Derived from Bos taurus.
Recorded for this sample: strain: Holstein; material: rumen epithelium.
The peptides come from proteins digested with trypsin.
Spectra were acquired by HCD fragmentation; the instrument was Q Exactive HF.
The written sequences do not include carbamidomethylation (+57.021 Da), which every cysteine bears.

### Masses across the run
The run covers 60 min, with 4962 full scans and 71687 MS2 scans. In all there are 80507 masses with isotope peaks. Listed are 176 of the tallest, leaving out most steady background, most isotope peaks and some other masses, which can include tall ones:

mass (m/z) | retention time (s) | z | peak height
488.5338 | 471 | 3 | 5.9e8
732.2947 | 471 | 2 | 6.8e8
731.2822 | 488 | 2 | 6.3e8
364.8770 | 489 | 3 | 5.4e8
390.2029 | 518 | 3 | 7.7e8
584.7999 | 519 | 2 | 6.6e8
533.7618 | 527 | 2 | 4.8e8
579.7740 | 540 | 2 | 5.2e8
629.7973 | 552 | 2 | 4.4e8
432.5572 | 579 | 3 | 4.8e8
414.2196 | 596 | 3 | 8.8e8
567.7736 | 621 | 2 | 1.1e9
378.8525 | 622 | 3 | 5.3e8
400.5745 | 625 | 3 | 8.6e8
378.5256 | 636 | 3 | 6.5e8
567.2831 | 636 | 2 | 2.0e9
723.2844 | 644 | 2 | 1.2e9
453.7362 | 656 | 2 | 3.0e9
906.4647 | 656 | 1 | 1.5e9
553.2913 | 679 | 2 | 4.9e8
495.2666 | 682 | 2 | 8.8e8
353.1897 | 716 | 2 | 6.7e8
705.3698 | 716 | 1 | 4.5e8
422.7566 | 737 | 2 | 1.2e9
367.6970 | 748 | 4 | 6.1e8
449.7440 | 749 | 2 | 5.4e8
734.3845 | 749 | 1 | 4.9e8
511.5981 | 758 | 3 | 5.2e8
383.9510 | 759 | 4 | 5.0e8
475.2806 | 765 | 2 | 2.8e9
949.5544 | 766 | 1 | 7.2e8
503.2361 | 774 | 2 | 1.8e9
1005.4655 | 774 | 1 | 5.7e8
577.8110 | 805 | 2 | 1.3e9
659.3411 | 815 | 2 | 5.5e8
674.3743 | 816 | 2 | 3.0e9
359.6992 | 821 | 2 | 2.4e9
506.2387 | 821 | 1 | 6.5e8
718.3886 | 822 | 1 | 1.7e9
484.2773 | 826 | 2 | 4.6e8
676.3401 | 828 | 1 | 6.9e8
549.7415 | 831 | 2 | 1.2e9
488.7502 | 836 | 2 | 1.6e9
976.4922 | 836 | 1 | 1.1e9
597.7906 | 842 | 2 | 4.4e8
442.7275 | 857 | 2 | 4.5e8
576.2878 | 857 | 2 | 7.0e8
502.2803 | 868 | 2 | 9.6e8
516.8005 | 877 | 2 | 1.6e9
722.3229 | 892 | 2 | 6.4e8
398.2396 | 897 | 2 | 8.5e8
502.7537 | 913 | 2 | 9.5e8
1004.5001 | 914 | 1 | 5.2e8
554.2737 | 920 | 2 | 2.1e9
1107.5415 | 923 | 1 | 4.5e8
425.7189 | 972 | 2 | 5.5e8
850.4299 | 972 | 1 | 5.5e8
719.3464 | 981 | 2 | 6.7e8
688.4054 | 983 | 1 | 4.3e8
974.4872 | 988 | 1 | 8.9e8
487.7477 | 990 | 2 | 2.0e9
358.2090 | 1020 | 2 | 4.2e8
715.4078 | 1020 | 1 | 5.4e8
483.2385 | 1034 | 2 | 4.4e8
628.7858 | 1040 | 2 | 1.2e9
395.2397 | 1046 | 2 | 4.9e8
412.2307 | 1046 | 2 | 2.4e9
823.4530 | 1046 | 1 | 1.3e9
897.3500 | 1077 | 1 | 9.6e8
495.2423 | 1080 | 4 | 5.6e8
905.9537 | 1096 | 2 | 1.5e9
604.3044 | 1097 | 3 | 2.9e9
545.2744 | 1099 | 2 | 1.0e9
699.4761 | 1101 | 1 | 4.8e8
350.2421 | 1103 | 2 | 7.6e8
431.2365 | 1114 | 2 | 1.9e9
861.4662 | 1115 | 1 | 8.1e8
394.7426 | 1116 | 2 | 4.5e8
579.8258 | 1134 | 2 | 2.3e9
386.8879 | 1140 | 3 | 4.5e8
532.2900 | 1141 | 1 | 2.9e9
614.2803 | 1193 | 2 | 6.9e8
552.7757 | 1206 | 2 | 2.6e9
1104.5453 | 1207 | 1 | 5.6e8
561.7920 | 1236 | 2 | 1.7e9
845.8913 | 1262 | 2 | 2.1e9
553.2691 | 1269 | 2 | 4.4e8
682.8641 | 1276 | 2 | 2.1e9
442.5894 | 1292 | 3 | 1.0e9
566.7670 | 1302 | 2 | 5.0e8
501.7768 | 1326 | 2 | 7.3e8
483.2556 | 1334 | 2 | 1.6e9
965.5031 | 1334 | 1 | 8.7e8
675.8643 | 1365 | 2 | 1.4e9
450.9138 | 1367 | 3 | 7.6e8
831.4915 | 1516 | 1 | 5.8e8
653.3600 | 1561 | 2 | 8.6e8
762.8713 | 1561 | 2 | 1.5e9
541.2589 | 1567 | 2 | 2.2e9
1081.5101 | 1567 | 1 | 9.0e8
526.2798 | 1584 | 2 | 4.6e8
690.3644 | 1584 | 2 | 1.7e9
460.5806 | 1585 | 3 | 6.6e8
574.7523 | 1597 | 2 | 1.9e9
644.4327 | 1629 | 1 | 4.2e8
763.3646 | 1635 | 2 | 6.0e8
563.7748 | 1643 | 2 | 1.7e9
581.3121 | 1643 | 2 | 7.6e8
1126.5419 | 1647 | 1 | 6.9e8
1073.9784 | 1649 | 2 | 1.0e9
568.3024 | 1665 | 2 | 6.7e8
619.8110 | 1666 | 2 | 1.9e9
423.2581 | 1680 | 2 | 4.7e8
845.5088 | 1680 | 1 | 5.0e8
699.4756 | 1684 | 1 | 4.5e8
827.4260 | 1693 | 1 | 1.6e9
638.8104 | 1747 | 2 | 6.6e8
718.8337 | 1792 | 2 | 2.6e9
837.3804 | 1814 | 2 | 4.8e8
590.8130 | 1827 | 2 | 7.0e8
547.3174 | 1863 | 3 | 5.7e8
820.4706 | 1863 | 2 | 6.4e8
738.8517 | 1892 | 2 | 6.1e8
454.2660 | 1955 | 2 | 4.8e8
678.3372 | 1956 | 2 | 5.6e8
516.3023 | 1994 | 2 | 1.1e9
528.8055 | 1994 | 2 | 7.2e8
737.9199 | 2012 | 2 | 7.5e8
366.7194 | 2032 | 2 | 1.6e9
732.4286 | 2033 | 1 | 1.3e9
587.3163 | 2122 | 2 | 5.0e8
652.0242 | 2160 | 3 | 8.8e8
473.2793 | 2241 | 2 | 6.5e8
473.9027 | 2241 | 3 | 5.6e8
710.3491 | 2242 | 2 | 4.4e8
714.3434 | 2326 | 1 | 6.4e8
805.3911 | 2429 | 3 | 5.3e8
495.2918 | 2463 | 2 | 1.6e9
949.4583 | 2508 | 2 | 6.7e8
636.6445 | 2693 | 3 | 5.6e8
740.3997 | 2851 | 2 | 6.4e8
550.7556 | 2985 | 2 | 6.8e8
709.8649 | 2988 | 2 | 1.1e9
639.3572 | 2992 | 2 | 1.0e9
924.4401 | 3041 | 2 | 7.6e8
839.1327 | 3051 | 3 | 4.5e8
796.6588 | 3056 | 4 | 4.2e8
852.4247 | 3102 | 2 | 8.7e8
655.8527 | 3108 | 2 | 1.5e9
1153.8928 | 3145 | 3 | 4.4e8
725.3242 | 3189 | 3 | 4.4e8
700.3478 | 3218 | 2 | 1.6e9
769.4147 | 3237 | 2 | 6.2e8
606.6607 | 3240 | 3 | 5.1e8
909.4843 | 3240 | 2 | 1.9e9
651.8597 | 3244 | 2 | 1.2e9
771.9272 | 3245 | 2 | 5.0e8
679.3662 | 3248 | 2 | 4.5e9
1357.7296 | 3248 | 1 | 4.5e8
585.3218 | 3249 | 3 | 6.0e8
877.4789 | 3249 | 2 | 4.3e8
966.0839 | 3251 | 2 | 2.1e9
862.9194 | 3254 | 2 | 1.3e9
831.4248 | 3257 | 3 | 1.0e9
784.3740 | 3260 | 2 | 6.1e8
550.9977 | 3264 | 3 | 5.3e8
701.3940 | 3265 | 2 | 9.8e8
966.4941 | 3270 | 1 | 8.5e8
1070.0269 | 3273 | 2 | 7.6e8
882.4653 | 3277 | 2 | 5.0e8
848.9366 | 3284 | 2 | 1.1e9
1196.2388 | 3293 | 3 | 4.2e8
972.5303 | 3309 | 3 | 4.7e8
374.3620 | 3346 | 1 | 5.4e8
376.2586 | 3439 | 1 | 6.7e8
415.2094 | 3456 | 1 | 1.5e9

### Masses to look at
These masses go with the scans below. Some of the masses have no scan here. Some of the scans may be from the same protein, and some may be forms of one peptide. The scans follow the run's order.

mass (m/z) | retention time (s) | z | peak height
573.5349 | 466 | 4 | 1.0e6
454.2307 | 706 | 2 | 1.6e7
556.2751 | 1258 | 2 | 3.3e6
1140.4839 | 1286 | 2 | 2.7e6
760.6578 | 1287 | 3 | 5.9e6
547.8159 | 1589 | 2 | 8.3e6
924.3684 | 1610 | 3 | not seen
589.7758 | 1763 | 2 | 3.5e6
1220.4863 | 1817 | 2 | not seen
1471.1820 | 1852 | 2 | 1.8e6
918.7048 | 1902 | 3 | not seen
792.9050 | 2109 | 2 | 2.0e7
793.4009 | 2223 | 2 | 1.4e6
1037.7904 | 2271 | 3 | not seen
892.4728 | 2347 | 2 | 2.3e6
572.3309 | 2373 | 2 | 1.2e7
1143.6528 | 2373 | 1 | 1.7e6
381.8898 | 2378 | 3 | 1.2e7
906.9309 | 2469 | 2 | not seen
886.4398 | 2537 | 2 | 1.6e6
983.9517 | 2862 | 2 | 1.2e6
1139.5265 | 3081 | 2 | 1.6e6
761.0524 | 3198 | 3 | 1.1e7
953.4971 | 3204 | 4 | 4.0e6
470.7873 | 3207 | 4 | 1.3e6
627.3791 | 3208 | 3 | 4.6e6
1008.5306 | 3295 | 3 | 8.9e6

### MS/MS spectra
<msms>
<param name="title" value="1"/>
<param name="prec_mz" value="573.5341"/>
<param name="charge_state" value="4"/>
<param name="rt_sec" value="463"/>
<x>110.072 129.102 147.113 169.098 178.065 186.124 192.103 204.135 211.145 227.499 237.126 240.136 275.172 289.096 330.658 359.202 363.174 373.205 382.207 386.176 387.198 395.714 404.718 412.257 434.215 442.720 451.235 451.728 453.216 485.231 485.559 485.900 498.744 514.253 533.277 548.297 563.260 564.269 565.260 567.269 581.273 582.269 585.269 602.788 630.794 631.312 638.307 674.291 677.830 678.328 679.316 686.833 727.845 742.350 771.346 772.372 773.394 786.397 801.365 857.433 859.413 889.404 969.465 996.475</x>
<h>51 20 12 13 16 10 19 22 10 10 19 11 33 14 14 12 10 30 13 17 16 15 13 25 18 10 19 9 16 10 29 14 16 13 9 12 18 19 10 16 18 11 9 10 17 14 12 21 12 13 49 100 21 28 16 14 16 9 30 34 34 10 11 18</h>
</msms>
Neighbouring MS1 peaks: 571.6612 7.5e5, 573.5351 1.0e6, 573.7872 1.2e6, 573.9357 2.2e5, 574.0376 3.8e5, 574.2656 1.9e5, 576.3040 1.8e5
Best hit: EGKHEPLQPAAHHSAEPAEAGK
How sure: secure, 99%
Peak labels: 686.833 y14(2+) | 110.072 H immonium | 859.413 y9 | 275.172 y3 | 742.350 y15-NH3(2+) | 204.135 y2 | 129.102 y1-H2O | 451.235 b8-H2O(2+) | 434.215 b4-H2O | 996.475 y10 | 563.260 b5-H2O | 581.273 b5 | 387.198 b7-H2O(2+) | 567.269 y11(2+) | 773.394 b7-H2O | 498.744 y10(2+) | 330.658 b6-H2O(2+) | 678.328 b6 | 169.098 int(PA) | 514.253 int(PAAHH) | 677.830 y14-H2O(2+) | 147.113 y1 | 638.307 y13(2+) | 240.136 int(PAA) | 186.124 y2-H2O | 211.145 int(PL) | 602.788 y12(2+)

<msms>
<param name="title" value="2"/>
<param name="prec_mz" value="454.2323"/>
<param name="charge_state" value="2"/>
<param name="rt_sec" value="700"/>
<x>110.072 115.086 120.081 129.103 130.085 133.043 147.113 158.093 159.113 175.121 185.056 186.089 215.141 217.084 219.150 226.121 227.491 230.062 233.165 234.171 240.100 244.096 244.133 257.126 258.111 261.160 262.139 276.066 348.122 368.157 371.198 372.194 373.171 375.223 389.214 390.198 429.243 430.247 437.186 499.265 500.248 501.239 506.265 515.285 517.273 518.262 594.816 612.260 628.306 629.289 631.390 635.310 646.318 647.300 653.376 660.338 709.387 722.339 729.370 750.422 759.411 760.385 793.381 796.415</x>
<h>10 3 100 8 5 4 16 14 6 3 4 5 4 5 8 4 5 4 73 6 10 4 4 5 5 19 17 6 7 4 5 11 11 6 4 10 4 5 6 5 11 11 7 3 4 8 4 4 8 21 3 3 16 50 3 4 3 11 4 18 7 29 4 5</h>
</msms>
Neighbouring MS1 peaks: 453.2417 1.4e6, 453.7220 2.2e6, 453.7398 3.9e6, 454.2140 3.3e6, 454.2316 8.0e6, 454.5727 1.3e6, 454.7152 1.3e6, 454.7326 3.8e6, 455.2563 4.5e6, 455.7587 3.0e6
Best hit: LFQEENK
How sure: favoured, 75%
Alternative assignments: FIENQEK (outside chance, 5%)
The fragments do not clearly separate these candidates.
Peak labels (top candidate): 120.081 F immonium | 233.165 a2 | 647.300 b5 | 629.289 b5-H2O | 261.160 b2 | 147.113 y1 | 372.194 b3-NH3 | 373.171 y3-NH3 | 500.248 b4-H2O | 501.239 b4-NH3 | 390.198 y3 | 129.103 y1-H2O | 518.262 b4 | 234.171 a2 13C | 130.085 y1-NH3 | 389.214 b3 | 244.133 y2-NH3
Likely interfering peptide: NASEMIDK, charge 2, m/z 454.21; its peaks: 186.089 b2 | 262.139 y2 | 375.223 y3 | 506.265 y4 | 635.310 y5 | 722.339 y6 | 793.381 y7

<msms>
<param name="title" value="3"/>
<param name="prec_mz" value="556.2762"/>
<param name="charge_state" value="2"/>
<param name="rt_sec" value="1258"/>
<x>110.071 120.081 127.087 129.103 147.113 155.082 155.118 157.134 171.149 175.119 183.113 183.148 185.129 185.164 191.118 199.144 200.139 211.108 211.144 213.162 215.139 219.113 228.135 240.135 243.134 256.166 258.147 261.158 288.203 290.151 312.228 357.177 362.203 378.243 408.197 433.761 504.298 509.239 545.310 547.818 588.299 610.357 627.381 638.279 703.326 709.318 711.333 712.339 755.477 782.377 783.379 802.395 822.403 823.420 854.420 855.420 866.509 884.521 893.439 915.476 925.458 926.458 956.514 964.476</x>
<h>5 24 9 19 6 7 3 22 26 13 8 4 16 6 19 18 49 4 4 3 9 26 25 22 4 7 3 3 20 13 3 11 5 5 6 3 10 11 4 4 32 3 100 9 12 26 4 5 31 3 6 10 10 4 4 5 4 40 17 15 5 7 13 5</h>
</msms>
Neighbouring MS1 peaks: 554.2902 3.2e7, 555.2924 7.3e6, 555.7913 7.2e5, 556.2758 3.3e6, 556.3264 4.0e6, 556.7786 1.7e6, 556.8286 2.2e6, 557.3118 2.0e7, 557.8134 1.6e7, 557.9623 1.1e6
Best hit: FAALAETCTK
How sure: secure, 99%
Peak labels: 219.113 b2 | 709.318 y6 | 120.081 F immonium | 191.118 a2 | 129.103 y1-H2O | 893.439 y8 | 290.151 b3 | 509.239 y4 | 822.403 y7 | 638.279 y5 | 256.166 int(AAL) | 147.113 y1 | 964.476 y9
Likely interfering peptide: NLEKPIELR, charge 2, m/z 556.33; its peaks: 175.119 y1 | 228.135 b2 | 288.203 y2 | 357.177 b3 | 627.381 y5 | 755.477 y6 | 884.521 y7

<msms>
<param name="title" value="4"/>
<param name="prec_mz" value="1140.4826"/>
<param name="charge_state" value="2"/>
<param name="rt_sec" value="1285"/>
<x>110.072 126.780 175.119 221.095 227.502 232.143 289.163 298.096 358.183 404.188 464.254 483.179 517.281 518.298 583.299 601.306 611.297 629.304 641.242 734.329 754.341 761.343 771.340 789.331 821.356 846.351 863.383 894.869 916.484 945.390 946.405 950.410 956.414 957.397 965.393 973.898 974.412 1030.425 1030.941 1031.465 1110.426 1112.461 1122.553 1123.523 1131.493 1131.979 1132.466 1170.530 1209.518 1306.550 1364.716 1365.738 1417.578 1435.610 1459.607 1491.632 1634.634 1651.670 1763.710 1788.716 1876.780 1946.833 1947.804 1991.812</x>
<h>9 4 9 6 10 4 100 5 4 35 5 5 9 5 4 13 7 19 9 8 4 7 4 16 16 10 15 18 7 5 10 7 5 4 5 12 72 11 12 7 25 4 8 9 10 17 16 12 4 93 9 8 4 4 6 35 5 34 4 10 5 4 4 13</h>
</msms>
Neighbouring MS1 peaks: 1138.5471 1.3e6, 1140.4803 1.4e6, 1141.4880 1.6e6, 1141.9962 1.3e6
Best hit: GYIGTHCGQPVCESGCLN[+0.9840]GGR
How sure: secure, 99%
Peak labels: 289.163 y3 | 1306.550 y12 | 974.412 b9 | 1491.632 y14 | 404.188 y4 | 1651.670 y15 | 1110.426 y10 | 629.304 b6 | 894.869 y16(2+) | 1131.979 parent-NH3(2+) | 789.331 b7 | 821.356 y8 | 1991.812 b18 | 601.306 a6 | 973.898 y18(2+) | 1170.530 b11 | 1030.425 y19(2+) | 1788.716 y16 | 1131.493 parent-H2O(2+) | 846.351 b8 | 110.072 H immonium | 517.281 y5 | 175.119 y1 | 734.329 y7 | 950.410 y9 | 611.297 b6-H2O | 761.343 a7 | 1459.607 b13 | 221.095 b2 | 956.414 b9-H2O | 483.179 int(HCGQ) | 945.390 y17(2+) | 1876.780 b17 | 298.096 int(HC) | 1634.634 y15-NH3 | 965.393 y18-NH3(2+) | 1417.578 y13-NH3 | 232.143 y2 | 957.397 b9-NH3 | 1209.518 y11 | 1763.710 b16

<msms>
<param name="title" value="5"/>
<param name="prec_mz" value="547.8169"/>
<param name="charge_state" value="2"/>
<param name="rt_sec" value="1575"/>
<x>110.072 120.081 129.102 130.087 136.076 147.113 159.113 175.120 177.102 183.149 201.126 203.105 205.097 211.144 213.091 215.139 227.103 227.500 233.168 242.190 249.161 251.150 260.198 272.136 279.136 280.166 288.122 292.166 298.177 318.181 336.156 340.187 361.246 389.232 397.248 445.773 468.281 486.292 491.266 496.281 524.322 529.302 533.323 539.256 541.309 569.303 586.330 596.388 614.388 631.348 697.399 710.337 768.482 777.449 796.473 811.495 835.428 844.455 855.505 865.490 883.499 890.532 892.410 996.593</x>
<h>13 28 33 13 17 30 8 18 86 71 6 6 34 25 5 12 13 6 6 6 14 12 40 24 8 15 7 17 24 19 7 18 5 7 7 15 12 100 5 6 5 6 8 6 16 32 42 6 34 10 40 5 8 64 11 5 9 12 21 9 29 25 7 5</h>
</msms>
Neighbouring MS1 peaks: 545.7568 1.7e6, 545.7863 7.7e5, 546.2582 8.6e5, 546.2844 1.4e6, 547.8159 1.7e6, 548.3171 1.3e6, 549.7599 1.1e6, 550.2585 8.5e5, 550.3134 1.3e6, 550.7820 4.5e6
Best hit: GFIYKPELK
How sure: secure, 99%
Peak labels: 486.292 y4 | 177.102 a2 | 777.449 y6 | 260.198 y2 | 205.097 b2 | 614.388 y5 | 129.102 y1-H2O | 147.113 y1 | 120.081 F immonium | 890.532 y7 | 318.181 b3 | 340.187 int(PEL) | 292.166 int(YK) | 136.076 Y immonium | 445.773 y7(2+) | 227.103 int(PE) | 130.087 y1-NH3 | 468.281 y4-H2O | 835.428 b7

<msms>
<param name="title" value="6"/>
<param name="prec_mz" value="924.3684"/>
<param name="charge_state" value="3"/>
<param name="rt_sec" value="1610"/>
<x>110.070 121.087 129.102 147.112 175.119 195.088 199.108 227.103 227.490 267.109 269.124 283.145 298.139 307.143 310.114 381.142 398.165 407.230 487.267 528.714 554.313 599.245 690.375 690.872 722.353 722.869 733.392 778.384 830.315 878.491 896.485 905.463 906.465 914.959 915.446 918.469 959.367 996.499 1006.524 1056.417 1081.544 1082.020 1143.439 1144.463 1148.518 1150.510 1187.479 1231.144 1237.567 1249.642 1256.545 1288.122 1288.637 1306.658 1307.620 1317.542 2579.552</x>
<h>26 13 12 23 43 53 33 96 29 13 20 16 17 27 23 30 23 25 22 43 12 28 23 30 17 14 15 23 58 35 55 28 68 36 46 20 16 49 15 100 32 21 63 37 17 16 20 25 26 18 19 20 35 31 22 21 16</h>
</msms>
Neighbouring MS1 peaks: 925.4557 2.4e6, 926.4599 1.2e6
Best hit: GNPEPPASGEM[+15.9949]DDNSLSPEACYECK via the M+1 peak
How sure: uncertain, 40%
Alternative assignments: GNPEPP[+15.9949]ASGEMDDNSLSPEACYECK via the M+1 peak (outside chance, 20%); GNPEP[+15.9949]PASGEMDDNSLSPEACYECK via the M+1 peak (outside chance, 20%); GNPEPPASGEM[+15.9949]DDN[+0.9840]SLSPEACYECK (outside chance, 5%)
Peak labels (top candidate): 1056.417 y8 | 1143.439 y9 | 830.315 y6 | 528.714 y8(2+) | 381.142 b4-NH3 | 599.245 y4 | 307.143 y2 | 147.112 y1 | 398.165 b4 | 269.124 b3 | 1256.545 y10 | 298.139 int(PEA) | 959.367 y7 | 129.102 y1-H2O

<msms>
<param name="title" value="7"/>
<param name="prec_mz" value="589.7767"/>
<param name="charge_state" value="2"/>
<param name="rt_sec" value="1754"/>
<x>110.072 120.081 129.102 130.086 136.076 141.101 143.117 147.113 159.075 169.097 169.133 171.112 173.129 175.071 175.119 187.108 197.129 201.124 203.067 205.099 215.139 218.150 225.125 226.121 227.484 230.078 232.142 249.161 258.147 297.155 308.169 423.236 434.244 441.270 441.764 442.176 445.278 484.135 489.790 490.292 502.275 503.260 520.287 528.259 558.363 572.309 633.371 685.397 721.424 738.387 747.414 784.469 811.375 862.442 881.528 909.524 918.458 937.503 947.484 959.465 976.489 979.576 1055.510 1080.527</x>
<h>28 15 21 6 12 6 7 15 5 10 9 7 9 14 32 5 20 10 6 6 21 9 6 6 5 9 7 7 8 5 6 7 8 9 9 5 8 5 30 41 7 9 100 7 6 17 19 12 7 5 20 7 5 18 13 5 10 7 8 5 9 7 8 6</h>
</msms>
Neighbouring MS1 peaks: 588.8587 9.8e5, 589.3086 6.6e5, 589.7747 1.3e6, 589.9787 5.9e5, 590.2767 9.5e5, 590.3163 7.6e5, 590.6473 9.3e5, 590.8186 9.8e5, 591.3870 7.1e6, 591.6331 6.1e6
Best hit: DSNDNLPTFR
How sure: secure, 99%
Peak labels: 520.287 y4 | 175.119 y1 | 747.414 y6 | 633.371 y5 | 862.442 y7 | 120.081 F immonium | 175.071 a2 | 976.489 y8 | 503.260 y4-NH3 | 423.236 y3 | 502.275 y4-H2O | 203.067 b2 | 959.465 y8-NH3

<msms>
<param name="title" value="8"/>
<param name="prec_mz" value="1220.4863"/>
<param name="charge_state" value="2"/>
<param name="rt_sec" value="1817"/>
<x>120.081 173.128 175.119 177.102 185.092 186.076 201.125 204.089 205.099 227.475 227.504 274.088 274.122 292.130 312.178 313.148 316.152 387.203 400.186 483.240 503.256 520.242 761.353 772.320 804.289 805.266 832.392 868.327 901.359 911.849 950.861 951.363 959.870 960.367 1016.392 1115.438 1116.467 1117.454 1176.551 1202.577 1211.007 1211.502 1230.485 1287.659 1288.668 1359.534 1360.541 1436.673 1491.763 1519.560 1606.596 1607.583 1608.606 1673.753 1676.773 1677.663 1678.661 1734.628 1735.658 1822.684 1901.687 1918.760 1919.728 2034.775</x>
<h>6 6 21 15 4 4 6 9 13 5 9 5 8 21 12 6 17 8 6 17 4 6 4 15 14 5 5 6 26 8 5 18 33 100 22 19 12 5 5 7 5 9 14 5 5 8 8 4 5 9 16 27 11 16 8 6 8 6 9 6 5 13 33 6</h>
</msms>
Best hit: GFSLDPSGASCEDVDECEGNHR via the M+2 peak
How sure: secure, 99%
Peak labels: 960.367 y17(2+) 13C | 959.870 y17(2+) | 901.359 y7 | 1016.392 y8 | 175.119 y1 | 292.130 b3 | 1115.438 y9 | 951.363 y17-NH3(2+) | 316.152 int(SLD) | 483.240 y4 | 1606.596 y13 | 772.320 y6 | 177.102 a2 | 1230.485 y10 | 1918.760 y17 | 205.099 b2 | 312.178 y2 | 1519.560 y12 | 387.203 b4-H2O | 1360.541 y11 13C | 274.122 b3-H2O | 1359.534 y11 | 173.128 int(SL-CO) | 400.186 int(PSGAS) | 201.125 int(SL) | 1734.628 y15 | 520.242 b5 | 120.081 F immonium | 1117.454 y20(2+) | 950.861 y17-H2O(2+) | 1901.687 y17-NH3 | 832.392 b9 | 185.092 int(PS) | 761.353 b8

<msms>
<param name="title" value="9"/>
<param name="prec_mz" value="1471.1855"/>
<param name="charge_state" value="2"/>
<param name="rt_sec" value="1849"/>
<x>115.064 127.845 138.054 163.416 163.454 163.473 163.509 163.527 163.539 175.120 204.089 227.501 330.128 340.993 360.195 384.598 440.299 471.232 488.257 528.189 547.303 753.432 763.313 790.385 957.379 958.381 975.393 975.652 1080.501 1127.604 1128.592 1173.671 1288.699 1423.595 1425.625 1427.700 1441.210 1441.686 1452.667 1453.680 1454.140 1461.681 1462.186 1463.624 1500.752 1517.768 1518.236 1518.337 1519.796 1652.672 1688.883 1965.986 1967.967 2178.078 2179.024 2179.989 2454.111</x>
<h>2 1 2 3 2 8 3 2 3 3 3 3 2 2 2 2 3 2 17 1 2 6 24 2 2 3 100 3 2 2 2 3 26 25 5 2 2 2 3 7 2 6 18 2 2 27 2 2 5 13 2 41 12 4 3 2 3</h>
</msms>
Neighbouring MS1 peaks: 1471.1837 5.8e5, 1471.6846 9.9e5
Best hit: ALVRPSEHAIVDNDGLYDPDCDQQGR via the M+1 peak
How sure: probable, 90%
Peak labels: 975.393 y8 | 1965.986 b18 | 1517.768 b14 | 1288.699 b12 | 1423.595 y12 | 763.313 y6 | 1462.186 parent-NH3(2+) | 488.257 y4 | 1652.672 y14 | 753.432 b7 | 1461.681 parent-H2O(2+) | 2178.078 b20 | 440.299 b4 | 175.120 y1 | 958.381 y8-NH3 | 1173.671 b11 | 957.379 y8-H2O | 360.195 y3 | 471.232 y4-NH3 | 1080.501 b20-H2O(2+) | 1500.752 b14-NH3

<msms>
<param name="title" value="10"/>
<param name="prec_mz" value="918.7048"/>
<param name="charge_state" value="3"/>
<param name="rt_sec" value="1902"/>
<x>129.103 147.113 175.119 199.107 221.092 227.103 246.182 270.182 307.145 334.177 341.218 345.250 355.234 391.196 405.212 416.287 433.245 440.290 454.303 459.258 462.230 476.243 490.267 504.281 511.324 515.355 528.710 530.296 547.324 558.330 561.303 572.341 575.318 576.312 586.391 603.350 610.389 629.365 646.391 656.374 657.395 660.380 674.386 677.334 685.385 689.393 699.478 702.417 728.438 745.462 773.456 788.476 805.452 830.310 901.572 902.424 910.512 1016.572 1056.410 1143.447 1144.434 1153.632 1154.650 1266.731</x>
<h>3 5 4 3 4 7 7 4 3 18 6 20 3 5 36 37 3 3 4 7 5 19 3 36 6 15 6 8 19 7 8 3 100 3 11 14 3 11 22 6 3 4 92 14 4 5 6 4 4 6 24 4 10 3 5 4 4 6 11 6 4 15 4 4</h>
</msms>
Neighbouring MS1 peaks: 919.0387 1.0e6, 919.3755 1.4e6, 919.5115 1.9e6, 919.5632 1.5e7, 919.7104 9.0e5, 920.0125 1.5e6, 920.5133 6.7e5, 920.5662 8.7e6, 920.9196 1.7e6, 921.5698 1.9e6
Best hit: GNPEPPASGEMDDNSLSPEACYECK
How sure: uncertain, 60%
Peak labels: 1056.410 y8 | 1143.447 y9 | 528.710 y8(2+) | 147.113 y1 | 830.310 y6 | 129.103 y1-H2O | 307.145 y2
Likely interfering peptide: LDKSQIHDIVLVGGSTR, charge 2, m/z 919.52; its peaks: 175.119 y1 | 576.312 y6 | 685.385 b6 | 689.393 y7 | 1016.572 y10 | 1153.632 y11

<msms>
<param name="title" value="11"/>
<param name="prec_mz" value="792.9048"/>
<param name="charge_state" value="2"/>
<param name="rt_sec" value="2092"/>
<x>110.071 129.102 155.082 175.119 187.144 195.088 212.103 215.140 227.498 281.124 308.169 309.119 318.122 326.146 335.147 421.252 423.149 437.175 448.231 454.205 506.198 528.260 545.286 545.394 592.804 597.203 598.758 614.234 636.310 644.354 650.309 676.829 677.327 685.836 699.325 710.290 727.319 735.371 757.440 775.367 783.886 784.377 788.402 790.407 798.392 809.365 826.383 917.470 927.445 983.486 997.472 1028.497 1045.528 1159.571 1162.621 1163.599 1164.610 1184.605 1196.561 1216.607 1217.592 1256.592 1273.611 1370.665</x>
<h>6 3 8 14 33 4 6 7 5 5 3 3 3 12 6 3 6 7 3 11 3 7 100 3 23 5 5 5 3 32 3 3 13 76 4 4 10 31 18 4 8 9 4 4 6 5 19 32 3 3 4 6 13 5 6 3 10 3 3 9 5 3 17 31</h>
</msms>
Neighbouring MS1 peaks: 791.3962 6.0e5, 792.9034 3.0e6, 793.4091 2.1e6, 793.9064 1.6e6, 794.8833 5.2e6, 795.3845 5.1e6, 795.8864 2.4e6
Best hit: TLPGGNQCIVPICR
How sure: secure, 99%
Peak labels: 545.286 y4 | 685.836 y12(2+) | 187.144 a2 | 917.470 y7 | 644.354 y5 | 1370.665 y12 | 757.440 y6 | 1273.611 y11 | 175.119 y1 | 677.327 y12-NH3(2+) | 1045.528 y8 | 326.146 int(PGGN) | 454.205 int(PGGNQ) | 155.082 int(PG) | 528.260 y4-NH3 | 215.140 b2 | 212.103 int(PGG) | 1028.497 y8-NH3 | 335.147 y2 | 614.234 int(PGGNQC) | 1159.571 y9 | 448.231 y3 | 1256.592 y11-NH3 | 318.122 y2-NH3

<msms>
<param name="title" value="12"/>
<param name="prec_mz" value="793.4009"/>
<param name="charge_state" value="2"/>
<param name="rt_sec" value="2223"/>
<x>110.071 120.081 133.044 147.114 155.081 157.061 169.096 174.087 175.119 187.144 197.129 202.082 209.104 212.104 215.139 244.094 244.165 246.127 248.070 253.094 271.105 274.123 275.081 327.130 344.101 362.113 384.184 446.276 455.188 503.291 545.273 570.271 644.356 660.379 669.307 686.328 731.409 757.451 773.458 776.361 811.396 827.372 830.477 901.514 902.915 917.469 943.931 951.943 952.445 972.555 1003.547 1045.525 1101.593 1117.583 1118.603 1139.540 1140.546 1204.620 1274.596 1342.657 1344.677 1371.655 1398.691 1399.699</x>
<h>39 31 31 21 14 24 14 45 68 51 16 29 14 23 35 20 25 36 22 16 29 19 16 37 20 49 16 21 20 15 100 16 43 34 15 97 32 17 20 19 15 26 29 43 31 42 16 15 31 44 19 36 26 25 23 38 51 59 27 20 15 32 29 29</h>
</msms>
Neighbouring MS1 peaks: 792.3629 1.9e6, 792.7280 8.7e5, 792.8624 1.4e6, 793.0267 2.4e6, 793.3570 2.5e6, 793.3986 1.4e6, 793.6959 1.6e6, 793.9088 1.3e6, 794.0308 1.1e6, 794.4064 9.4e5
Relative to scan 11, this peptide measures about 0.99 Da heavier. Shared peaks include that scan's b2, y1, y5, y7 and y8. Shifted by that mass, divided by the ion's charge: scan 11's y11 to 1274.596, y12 to 1371.655, y12(2+) to 686.328.
Best hit: TLPGGN[+0.9840]QCIVPICR
How sure: probable, 95%
Peak labels: 686.328 y12(2+) | 175.119 y1 | 187.144 a2 | 644.356 y5 | 917.469 y7 | 327.130 int(PGGN[+0.9840]) | 1045.525 y8 | 215.139 b2 | 1371.655 y12 | 133.044 C(cam) immonium | 1274.596 y11 | 212.104 int(PGG) | 455.188 int(PGGN[+0.9840]Q) | 197.129 b2-H2O

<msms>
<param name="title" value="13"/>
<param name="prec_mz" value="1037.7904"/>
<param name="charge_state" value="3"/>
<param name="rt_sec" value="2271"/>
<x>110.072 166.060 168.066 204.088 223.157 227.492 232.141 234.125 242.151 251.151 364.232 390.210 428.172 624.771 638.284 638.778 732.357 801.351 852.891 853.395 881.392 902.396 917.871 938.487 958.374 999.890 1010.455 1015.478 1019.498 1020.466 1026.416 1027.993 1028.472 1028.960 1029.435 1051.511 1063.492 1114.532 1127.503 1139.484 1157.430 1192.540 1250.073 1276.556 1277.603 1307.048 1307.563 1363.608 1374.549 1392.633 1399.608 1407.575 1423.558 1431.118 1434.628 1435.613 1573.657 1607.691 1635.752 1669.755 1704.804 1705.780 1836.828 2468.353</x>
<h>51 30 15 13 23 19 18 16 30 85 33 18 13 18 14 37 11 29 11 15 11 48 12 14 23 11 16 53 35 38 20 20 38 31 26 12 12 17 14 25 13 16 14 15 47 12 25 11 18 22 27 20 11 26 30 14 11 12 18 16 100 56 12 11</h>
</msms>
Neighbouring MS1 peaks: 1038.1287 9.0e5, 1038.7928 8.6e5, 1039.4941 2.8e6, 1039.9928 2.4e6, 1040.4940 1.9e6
Best hit: LHLCNQDEEHMPSQDYVLTYNYEGR
How sure: secure, 99%
Peak labels: 1704.804 y14 | 251.151 b2 | 1015.478 y8 | 110.072 H immonium | 902.396 y7 | 1277.603 y10 | 638.778 b10(2+) | 364.232 b3 | 801.351 y6 | 1431.118 y23(2+) | 1139.484 b9 | 223.157 a2 | 1392.633 y11 | 1407.575 b11 | 1374.549 y22(2+) | 232.141 y2 | 1114.532 y9 | 1010.455 b8 | 853.395 a7 | 1276.556 b10 | 638.284 y5 | 917.871 b15(2+) | 852.891 y14(2+) | 881.392 b7 | 1573.657 b13-H2O

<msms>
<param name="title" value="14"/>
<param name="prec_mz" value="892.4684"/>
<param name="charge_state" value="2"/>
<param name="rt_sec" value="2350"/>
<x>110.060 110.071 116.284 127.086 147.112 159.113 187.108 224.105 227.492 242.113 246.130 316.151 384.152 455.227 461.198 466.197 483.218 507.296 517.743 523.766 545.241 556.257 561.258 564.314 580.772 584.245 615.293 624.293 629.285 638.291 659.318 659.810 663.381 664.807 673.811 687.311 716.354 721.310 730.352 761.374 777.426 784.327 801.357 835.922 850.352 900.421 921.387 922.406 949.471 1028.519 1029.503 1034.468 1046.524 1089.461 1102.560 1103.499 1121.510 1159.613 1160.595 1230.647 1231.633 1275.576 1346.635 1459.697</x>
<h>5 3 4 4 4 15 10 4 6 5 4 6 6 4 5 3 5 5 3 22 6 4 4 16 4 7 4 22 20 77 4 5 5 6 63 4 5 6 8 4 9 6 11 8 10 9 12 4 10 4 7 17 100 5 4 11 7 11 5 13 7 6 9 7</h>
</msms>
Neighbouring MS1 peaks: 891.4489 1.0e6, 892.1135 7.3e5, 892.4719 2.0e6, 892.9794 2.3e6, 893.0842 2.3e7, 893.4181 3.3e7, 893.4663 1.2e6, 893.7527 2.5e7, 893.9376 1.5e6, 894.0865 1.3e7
Best hit: IPVEDKDLINTANWR
How sure: probable, 90%
Peak labels: 1230.647 y10 | 835.922 y14(2+) | 1102.560 y9 | 761.374 y6

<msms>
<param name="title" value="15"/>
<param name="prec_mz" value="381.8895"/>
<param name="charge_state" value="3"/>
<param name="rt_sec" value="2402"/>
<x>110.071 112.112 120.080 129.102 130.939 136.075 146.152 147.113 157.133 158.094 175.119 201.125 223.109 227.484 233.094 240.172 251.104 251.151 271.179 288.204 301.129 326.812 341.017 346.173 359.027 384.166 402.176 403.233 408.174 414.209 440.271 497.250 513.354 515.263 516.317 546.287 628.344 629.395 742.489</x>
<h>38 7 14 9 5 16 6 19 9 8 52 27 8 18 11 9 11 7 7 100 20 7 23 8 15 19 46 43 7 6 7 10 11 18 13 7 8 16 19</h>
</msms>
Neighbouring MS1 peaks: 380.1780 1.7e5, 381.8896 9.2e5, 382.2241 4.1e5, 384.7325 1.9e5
Best hit: TYHILIDLR
How sure: secure, 99%
Peak labels: 288.204 y2 | 175.119 y1 | 402.176 b3 | 403.233 y3 | 110.071 H immonium | 301.129 int(YH) | 742.489 y6 | 384.166 b3-H2O | 515.263 b4 | 629.395 y5 | 136.075 Y immonium | 516.317 y4 | 497.250 b4-H2O | 628.344 b5 | 158.094 y1-NH3 | 251.151 int(HI) | 440.271 y7(2+) | 271.179 y2-NH3

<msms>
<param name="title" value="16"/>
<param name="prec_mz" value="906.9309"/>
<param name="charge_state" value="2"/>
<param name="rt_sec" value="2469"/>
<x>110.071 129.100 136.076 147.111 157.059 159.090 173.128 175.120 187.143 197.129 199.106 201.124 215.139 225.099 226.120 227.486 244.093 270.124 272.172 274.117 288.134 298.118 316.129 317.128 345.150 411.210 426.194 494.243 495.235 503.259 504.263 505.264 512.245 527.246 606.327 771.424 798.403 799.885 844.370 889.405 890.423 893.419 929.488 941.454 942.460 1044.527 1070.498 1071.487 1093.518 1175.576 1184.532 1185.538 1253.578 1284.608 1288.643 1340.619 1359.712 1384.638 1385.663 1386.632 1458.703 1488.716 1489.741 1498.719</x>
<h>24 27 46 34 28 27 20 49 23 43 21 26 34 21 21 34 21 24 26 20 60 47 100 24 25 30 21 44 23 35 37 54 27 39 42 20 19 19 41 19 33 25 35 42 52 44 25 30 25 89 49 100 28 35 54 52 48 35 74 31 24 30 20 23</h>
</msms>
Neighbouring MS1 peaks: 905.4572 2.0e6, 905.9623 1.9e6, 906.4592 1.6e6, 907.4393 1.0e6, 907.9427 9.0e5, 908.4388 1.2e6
Best hit: EWITVNEGSGSLETYK
How sure: probable, 90%
Peak labels: 316.129 b2 | 288.134 a2 | 1184.532 y11 | 298.118 b2-H2O | 136.076 Y immonium | 941.454 y9 | 527.246 y10-NH3(2+) | 1384.638 y13 | 147.111 y1 | 411.210 b3-H2O | 129.100 y1-H2O | 512.245 b4-H2O | 159.090 W immonium | 1070.498 y10

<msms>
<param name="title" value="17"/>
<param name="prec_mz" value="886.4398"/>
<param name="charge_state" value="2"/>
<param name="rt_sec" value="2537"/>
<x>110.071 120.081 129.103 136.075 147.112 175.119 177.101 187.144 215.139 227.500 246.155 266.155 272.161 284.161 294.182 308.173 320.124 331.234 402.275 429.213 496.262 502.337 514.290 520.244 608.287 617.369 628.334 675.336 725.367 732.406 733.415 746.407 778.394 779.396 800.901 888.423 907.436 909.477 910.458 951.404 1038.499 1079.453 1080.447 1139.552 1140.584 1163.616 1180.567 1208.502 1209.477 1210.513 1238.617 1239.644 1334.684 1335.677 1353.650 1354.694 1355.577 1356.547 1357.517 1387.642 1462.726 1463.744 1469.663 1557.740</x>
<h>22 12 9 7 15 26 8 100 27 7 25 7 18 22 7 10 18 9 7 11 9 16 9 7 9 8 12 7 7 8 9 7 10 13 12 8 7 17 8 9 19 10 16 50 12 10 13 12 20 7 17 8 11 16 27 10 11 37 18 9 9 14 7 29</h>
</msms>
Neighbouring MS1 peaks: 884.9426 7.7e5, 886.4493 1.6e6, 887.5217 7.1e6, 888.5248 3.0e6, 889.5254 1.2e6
Best hit: AALGAGDAQQYTQAMFK via the M+1 peak
How sure: favoured, 80%
Peak labels: 147.112 y1 | 120.081 F immonium | 129.103 y1-H2O | 496.262 y4 | 1387.642 y12 | 608.287 y10(2+) | 888.423 y7 | 294.182 y2 | 725.367 y6 | 136.075 Y immonium

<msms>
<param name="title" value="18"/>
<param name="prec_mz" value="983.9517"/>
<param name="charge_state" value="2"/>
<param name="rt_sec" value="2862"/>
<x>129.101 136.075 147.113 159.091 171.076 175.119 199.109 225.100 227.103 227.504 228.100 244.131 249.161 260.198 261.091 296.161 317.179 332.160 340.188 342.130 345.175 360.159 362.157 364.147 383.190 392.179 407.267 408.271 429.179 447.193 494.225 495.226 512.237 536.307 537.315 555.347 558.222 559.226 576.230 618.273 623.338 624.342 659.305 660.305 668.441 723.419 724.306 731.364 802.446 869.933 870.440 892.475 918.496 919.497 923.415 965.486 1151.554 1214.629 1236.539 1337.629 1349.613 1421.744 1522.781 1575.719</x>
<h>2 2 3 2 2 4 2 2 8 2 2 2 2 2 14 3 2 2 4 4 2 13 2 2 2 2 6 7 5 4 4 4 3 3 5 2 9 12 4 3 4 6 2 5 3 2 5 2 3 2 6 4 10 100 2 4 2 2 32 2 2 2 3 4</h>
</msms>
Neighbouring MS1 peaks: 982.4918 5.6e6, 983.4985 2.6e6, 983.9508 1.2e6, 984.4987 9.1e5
Best hit: IYDPEIPTDEVEDEFR
How sure: probable, 90%
Peak labels: 1236.539 y10 | 175.119 y1 | 1575.719 y13 | 618.273 b5 | 923.415 y7 | 249.161 a2 | 1349.613 y11 | 136.075 Y immonium | 731.364 b6 | 392.179 b3

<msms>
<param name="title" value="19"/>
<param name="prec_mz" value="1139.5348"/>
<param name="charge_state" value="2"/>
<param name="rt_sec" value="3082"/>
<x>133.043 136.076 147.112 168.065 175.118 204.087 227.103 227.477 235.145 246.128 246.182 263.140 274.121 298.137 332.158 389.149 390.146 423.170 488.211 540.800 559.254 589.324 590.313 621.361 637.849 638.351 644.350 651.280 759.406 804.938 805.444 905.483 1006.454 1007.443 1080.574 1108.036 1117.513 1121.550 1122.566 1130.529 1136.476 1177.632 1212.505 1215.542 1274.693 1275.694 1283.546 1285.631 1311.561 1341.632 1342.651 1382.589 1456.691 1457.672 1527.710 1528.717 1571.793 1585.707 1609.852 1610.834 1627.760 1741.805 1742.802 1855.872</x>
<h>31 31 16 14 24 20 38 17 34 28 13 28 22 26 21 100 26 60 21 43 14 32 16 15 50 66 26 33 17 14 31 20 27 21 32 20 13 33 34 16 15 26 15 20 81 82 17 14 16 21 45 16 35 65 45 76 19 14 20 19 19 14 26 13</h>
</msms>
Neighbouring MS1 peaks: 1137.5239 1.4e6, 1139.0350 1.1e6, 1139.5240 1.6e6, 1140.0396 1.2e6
Best hit: YVCLDVAN[+0.9840]GYSEHFVEFVK via the M+1 peak
How sure: probable, 90%
Peak labels: 389.149 int(CLD) | 1528.717 y13 13C | 423.170 b3 | 1527.710 y13 | 1456.691 y12 | 235.145 a2 | 651.280 b5 | 1121.550 y9 | 136.076 Y immonium | 133.043 C(cam) immonium | 263.140 b2 | 1742.802 y15 13C | 1341.632 y11 | 1007.443 b17-H2O(2+) | 905.483 y7 | 1130.529 parent-NH3(2+) | 147.112 y1 | 621.361 y5 | 1741.805 y15 | 246.182 y2

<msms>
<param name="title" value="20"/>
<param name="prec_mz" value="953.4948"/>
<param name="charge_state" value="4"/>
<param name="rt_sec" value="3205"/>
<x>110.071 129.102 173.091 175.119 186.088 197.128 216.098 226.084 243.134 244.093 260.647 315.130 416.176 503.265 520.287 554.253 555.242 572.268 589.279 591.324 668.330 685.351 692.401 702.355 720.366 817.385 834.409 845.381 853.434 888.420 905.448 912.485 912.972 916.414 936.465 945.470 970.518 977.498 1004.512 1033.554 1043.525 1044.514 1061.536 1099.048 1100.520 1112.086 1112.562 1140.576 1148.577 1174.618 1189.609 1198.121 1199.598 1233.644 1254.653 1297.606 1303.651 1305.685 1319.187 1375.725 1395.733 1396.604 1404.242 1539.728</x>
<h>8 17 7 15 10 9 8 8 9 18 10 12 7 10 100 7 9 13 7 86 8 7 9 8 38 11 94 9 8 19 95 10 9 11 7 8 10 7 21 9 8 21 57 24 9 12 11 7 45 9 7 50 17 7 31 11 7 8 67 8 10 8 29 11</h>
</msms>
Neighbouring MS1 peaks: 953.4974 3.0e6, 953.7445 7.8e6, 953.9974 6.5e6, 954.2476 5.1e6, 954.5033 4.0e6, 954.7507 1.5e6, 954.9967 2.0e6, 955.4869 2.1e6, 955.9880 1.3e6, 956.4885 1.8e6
Best hit: ATNEGVLSVVKPLDYEESHQVVLEIGVANEAPFTR
How sure: secure, 99%
Peak labels: 520.287 y4 | 905.448 y8 | 834.409 y7 | 591.324 y5 | 1319.187 b24(2+) | 1061.536 y10 | 1198.121 b22(2+) | 1148.577 b21(2+) | 720.366 y6 | 1254.653 b23(2+) | 1404.242 b26(2+) | 1099.048 b20(2+) | 1004.512 y9 | 1044.514 y10-NH3 | 888.420 y8-NH3 | 244.093 int(NE) | 175.119 y1 | 572.268 b6 | 315.130 int(ANE) | 817.385 y7-NH3 | 503.265 y4-NH3 | 186.088 int(AN) | 970.518 b10 | 260.647 y4(2+) | 1174.618 y11 | 243.134 int(LE) | 555.242 b6-NH3 | 1375.725 b25(2+) | 1043.525 y10-H2O | 853.434 b9-H2O | 110.071 H immonium | 702.355 y6-H2O | 668.330 b7-NH3 | 216.098 int(TN) | 226.084 int(NE-H2O) | 416.176 b4 | 173.091 b2 | 554.253 b6-H2O | 1189.609 b22-NH3(2+) | 685.351 b7 | 1303.651 y12

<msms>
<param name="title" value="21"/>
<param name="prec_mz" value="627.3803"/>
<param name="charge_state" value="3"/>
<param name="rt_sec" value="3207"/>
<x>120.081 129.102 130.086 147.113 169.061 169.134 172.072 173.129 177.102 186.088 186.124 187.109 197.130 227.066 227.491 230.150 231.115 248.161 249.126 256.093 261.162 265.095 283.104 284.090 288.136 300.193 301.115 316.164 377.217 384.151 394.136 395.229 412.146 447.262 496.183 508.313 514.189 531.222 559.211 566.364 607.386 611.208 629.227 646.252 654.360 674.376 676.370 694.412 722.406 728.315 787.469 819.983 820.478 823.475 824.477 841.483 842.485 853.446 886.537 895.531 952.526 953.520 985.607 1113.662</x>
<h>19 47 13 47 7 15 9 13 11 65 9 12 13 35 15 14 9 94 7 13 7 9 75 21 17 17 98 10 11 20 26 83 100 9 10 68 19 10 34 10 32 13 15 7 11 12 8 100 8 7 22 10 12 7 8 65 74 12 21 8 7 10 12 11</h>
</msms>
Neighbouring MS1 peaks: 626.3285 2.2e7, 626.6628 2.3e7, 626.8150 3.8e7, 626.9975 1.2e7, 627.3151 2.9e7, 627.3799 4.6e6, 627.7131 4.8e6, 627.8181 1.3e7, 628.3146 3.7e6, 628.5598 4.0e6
Best hit: KLPVESIQVVLEELRK
How sure: probable, 90%
Peak labels: 147.113 y1 | 129.102 y1-H2O | 787.469 y6 | 886.537 y7 | 130.086 y1-NH3 | 985.607 y8 | 820.478 y14(2+) 13C | 674.376 y5 | 1113.662 y9 | 819.983 y14(2+) | 895.531 b8

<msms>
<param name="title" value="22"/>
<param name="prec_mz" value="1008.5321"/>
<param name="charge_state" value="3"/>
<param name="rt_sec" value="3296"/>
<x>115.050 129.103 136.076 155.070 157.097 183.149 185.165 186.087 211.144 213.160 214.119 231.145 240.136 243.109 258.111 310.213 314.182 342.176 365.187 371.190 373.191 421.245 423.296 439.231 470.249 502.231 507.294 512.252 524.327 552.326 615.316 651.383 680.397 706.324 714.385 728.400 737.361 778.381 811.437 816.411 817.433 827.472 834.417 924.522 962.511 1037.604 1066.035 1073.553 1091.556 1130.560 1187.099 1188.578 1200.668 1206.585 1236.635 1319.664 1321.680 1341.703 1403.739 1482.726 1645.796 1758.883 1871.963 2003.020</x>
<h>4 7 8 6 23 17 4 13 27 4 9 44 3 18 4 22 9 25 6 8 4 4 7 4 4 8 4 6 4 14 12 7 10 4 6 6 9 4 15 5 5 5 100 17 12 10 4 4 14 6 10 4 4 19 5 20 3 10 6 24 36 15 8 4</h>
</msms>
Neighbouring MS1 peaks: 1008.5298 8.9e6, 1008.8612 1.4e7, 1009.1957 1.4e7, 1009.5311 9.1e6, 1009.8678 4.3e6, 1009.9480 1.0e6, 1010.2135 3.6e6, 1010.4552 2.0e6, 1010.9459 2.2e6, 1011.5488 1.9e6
Best hit: VGGQPLVLEQMLIYYLDEKPPQFSMK
How sure: secure, 99%
Peak labels: 834.417 y7 | 1645.796 y13 | 211.144 int(PL) | 342.176 b4 | 1482.726 y12 | 157.097 b2 | 310.213 int(PLV) | 1319.664 y11 | 1206.585 y10 | 243.109 int(GGQ) | 183.149 int(PL-CO) | 1758.883 y14 | 1091.556 y9 | 186.087 int(GQ) | 962.511 y8 | 680.397 int(PLVLEQ) | 1341.703 y22(2+) | 1187.099 y19(2+) | 737.361 y6 | 214.119 b3 | 314.182 a4 | 502.231 int(LEQM) | 1871.963 y15 | 136.076 Y immonium | 129.103 a2 | 423.296 int(PLVL) | 651.383 b7 | 1130.560 y18(2+) | 512.252 y4 | 365.187 y3 | 816.411 y7-H2O | 1236.635 y20(2+) | 373.191 int(QML) | 115.050 int(GG) | 258.111 int(EQ) | 2003.020 y16 | 1188.578 y10-H2O | 185.165 int(LV-CO) | 213.160 int(LV) | 1073.553 y9-H2O | 439.231 b5 | 1066.035 y17(2+) | 1321.680 b23-NH3(2+)

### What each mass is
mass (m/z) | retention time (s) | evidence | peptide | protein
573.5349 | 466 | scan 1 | EGKHEPLQPAAHHSAEPAEAGK | MECP2
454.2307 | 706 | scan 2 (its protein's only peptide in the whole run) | LFQEENK (uncertain) | CBY2 (or a close relative), if the peptide is right (rests on one peptide)
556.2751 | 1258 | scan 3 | FAALAETCTK | a variant or close relative of DSC3
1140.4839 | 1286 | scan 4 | GYIGTHCGQPVCESGCLN[+0.9840]GGR | FBN1
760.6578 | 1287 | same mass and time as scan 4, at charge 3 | GYIGTHCGQPVCESGCLN[+0.9840]GGR | FBN1
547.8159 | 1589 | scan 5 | GFIYKPELK | FBN1
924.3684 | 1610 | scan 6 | GNPEPPASGEM[+15.9949]DDNSLSPEACYECK via the M+1 peak (modification uncertain) | FBN1
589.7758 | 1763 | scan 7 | DSNDNLPTFR | DSC3
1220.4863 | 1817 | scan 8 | GFSLDPSGASCEDVDECEGNHR via the M+2 peak | FBN1
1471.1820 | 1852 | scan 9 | ALVRPSEHAIVDNDGLYDPDCDQQGR via the M+1 peak | TACSTD2
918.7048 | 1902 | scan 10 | GNPEPPASGEMDDNSLSPEACYECK (uncertain) | FBN1, if the peptide is right
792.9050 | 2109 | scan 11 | TLPGGNQCIVPICR | FBN1
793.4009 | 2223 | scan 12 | TLPGGN[+0.9840]QCIVPICR | FBN1
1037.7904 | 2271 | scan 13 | LHLCNQDEEHMPSQDYVLTYNYEGR | DSC3
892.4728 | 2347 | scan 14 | IPVEDKDLINTANWR | DSC3
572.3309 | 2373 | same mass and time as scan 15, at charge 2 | TYHILIDLR | TACSTD2
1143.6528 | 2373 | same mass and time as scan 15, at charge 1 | TYHILIDLR | TACSTD2
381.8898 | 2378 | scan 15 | TYHILIDLR | TACSTD2
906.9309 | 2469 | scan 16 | EWITVNEGSGSLETYK | DSC3
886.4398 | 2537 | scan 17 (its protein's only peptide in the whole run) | AALGAGDAQQYTQAMFK via the M+1 peak (uncertain) | PI4KA, if the peptide is right (rests on one peptide)
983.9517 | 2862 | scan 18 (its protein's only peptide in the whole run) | IYDPEIPTDEVEDEFR | ZNF638 (rests on one peptide)
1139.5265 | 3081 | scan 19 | YVCLDVAN[+0.9840]GYSEHFVEFVK via the M+1 peak | GMPR2
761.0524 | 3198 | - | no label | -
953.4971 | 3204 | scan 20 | ATNEGVLSVVKPLDYEESHQVVLEIGVANEAPFTR | DSC3
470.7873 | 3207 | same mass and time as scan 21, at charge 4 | KLPVESIQVVLEELRK | VPS25
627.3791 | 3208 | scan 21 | KLPVESIQVVLEELRK | VPS25
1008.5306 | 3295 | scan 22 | VGGQPLVLEQMLIYYLDEKPPQFSMK | TACSTD2

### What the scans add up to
- Scans 3, 7, 13, 14, 16 and 20: 6 peptides of Desmocollin-3 (DSC3, Q28060) or of its close relatives.
- Scans 4, 5, 6, 8, 11 and 12: 5 peptides of Fibrillin-1 (FBN1, P98133). These scans cover residues 73-86, 139-159, 795-803, 2555-2576 and 2695-2719 of its 2871 residues. Scan 10 may belong here too.
- Scans 9, 15 and 22: 3 peptides of Tumor-associated calcium signal transducer 2 (TACSTD2, F1MSN2). These scans cover residues 84-109, 147-155 and 242-267 of its 319 residues.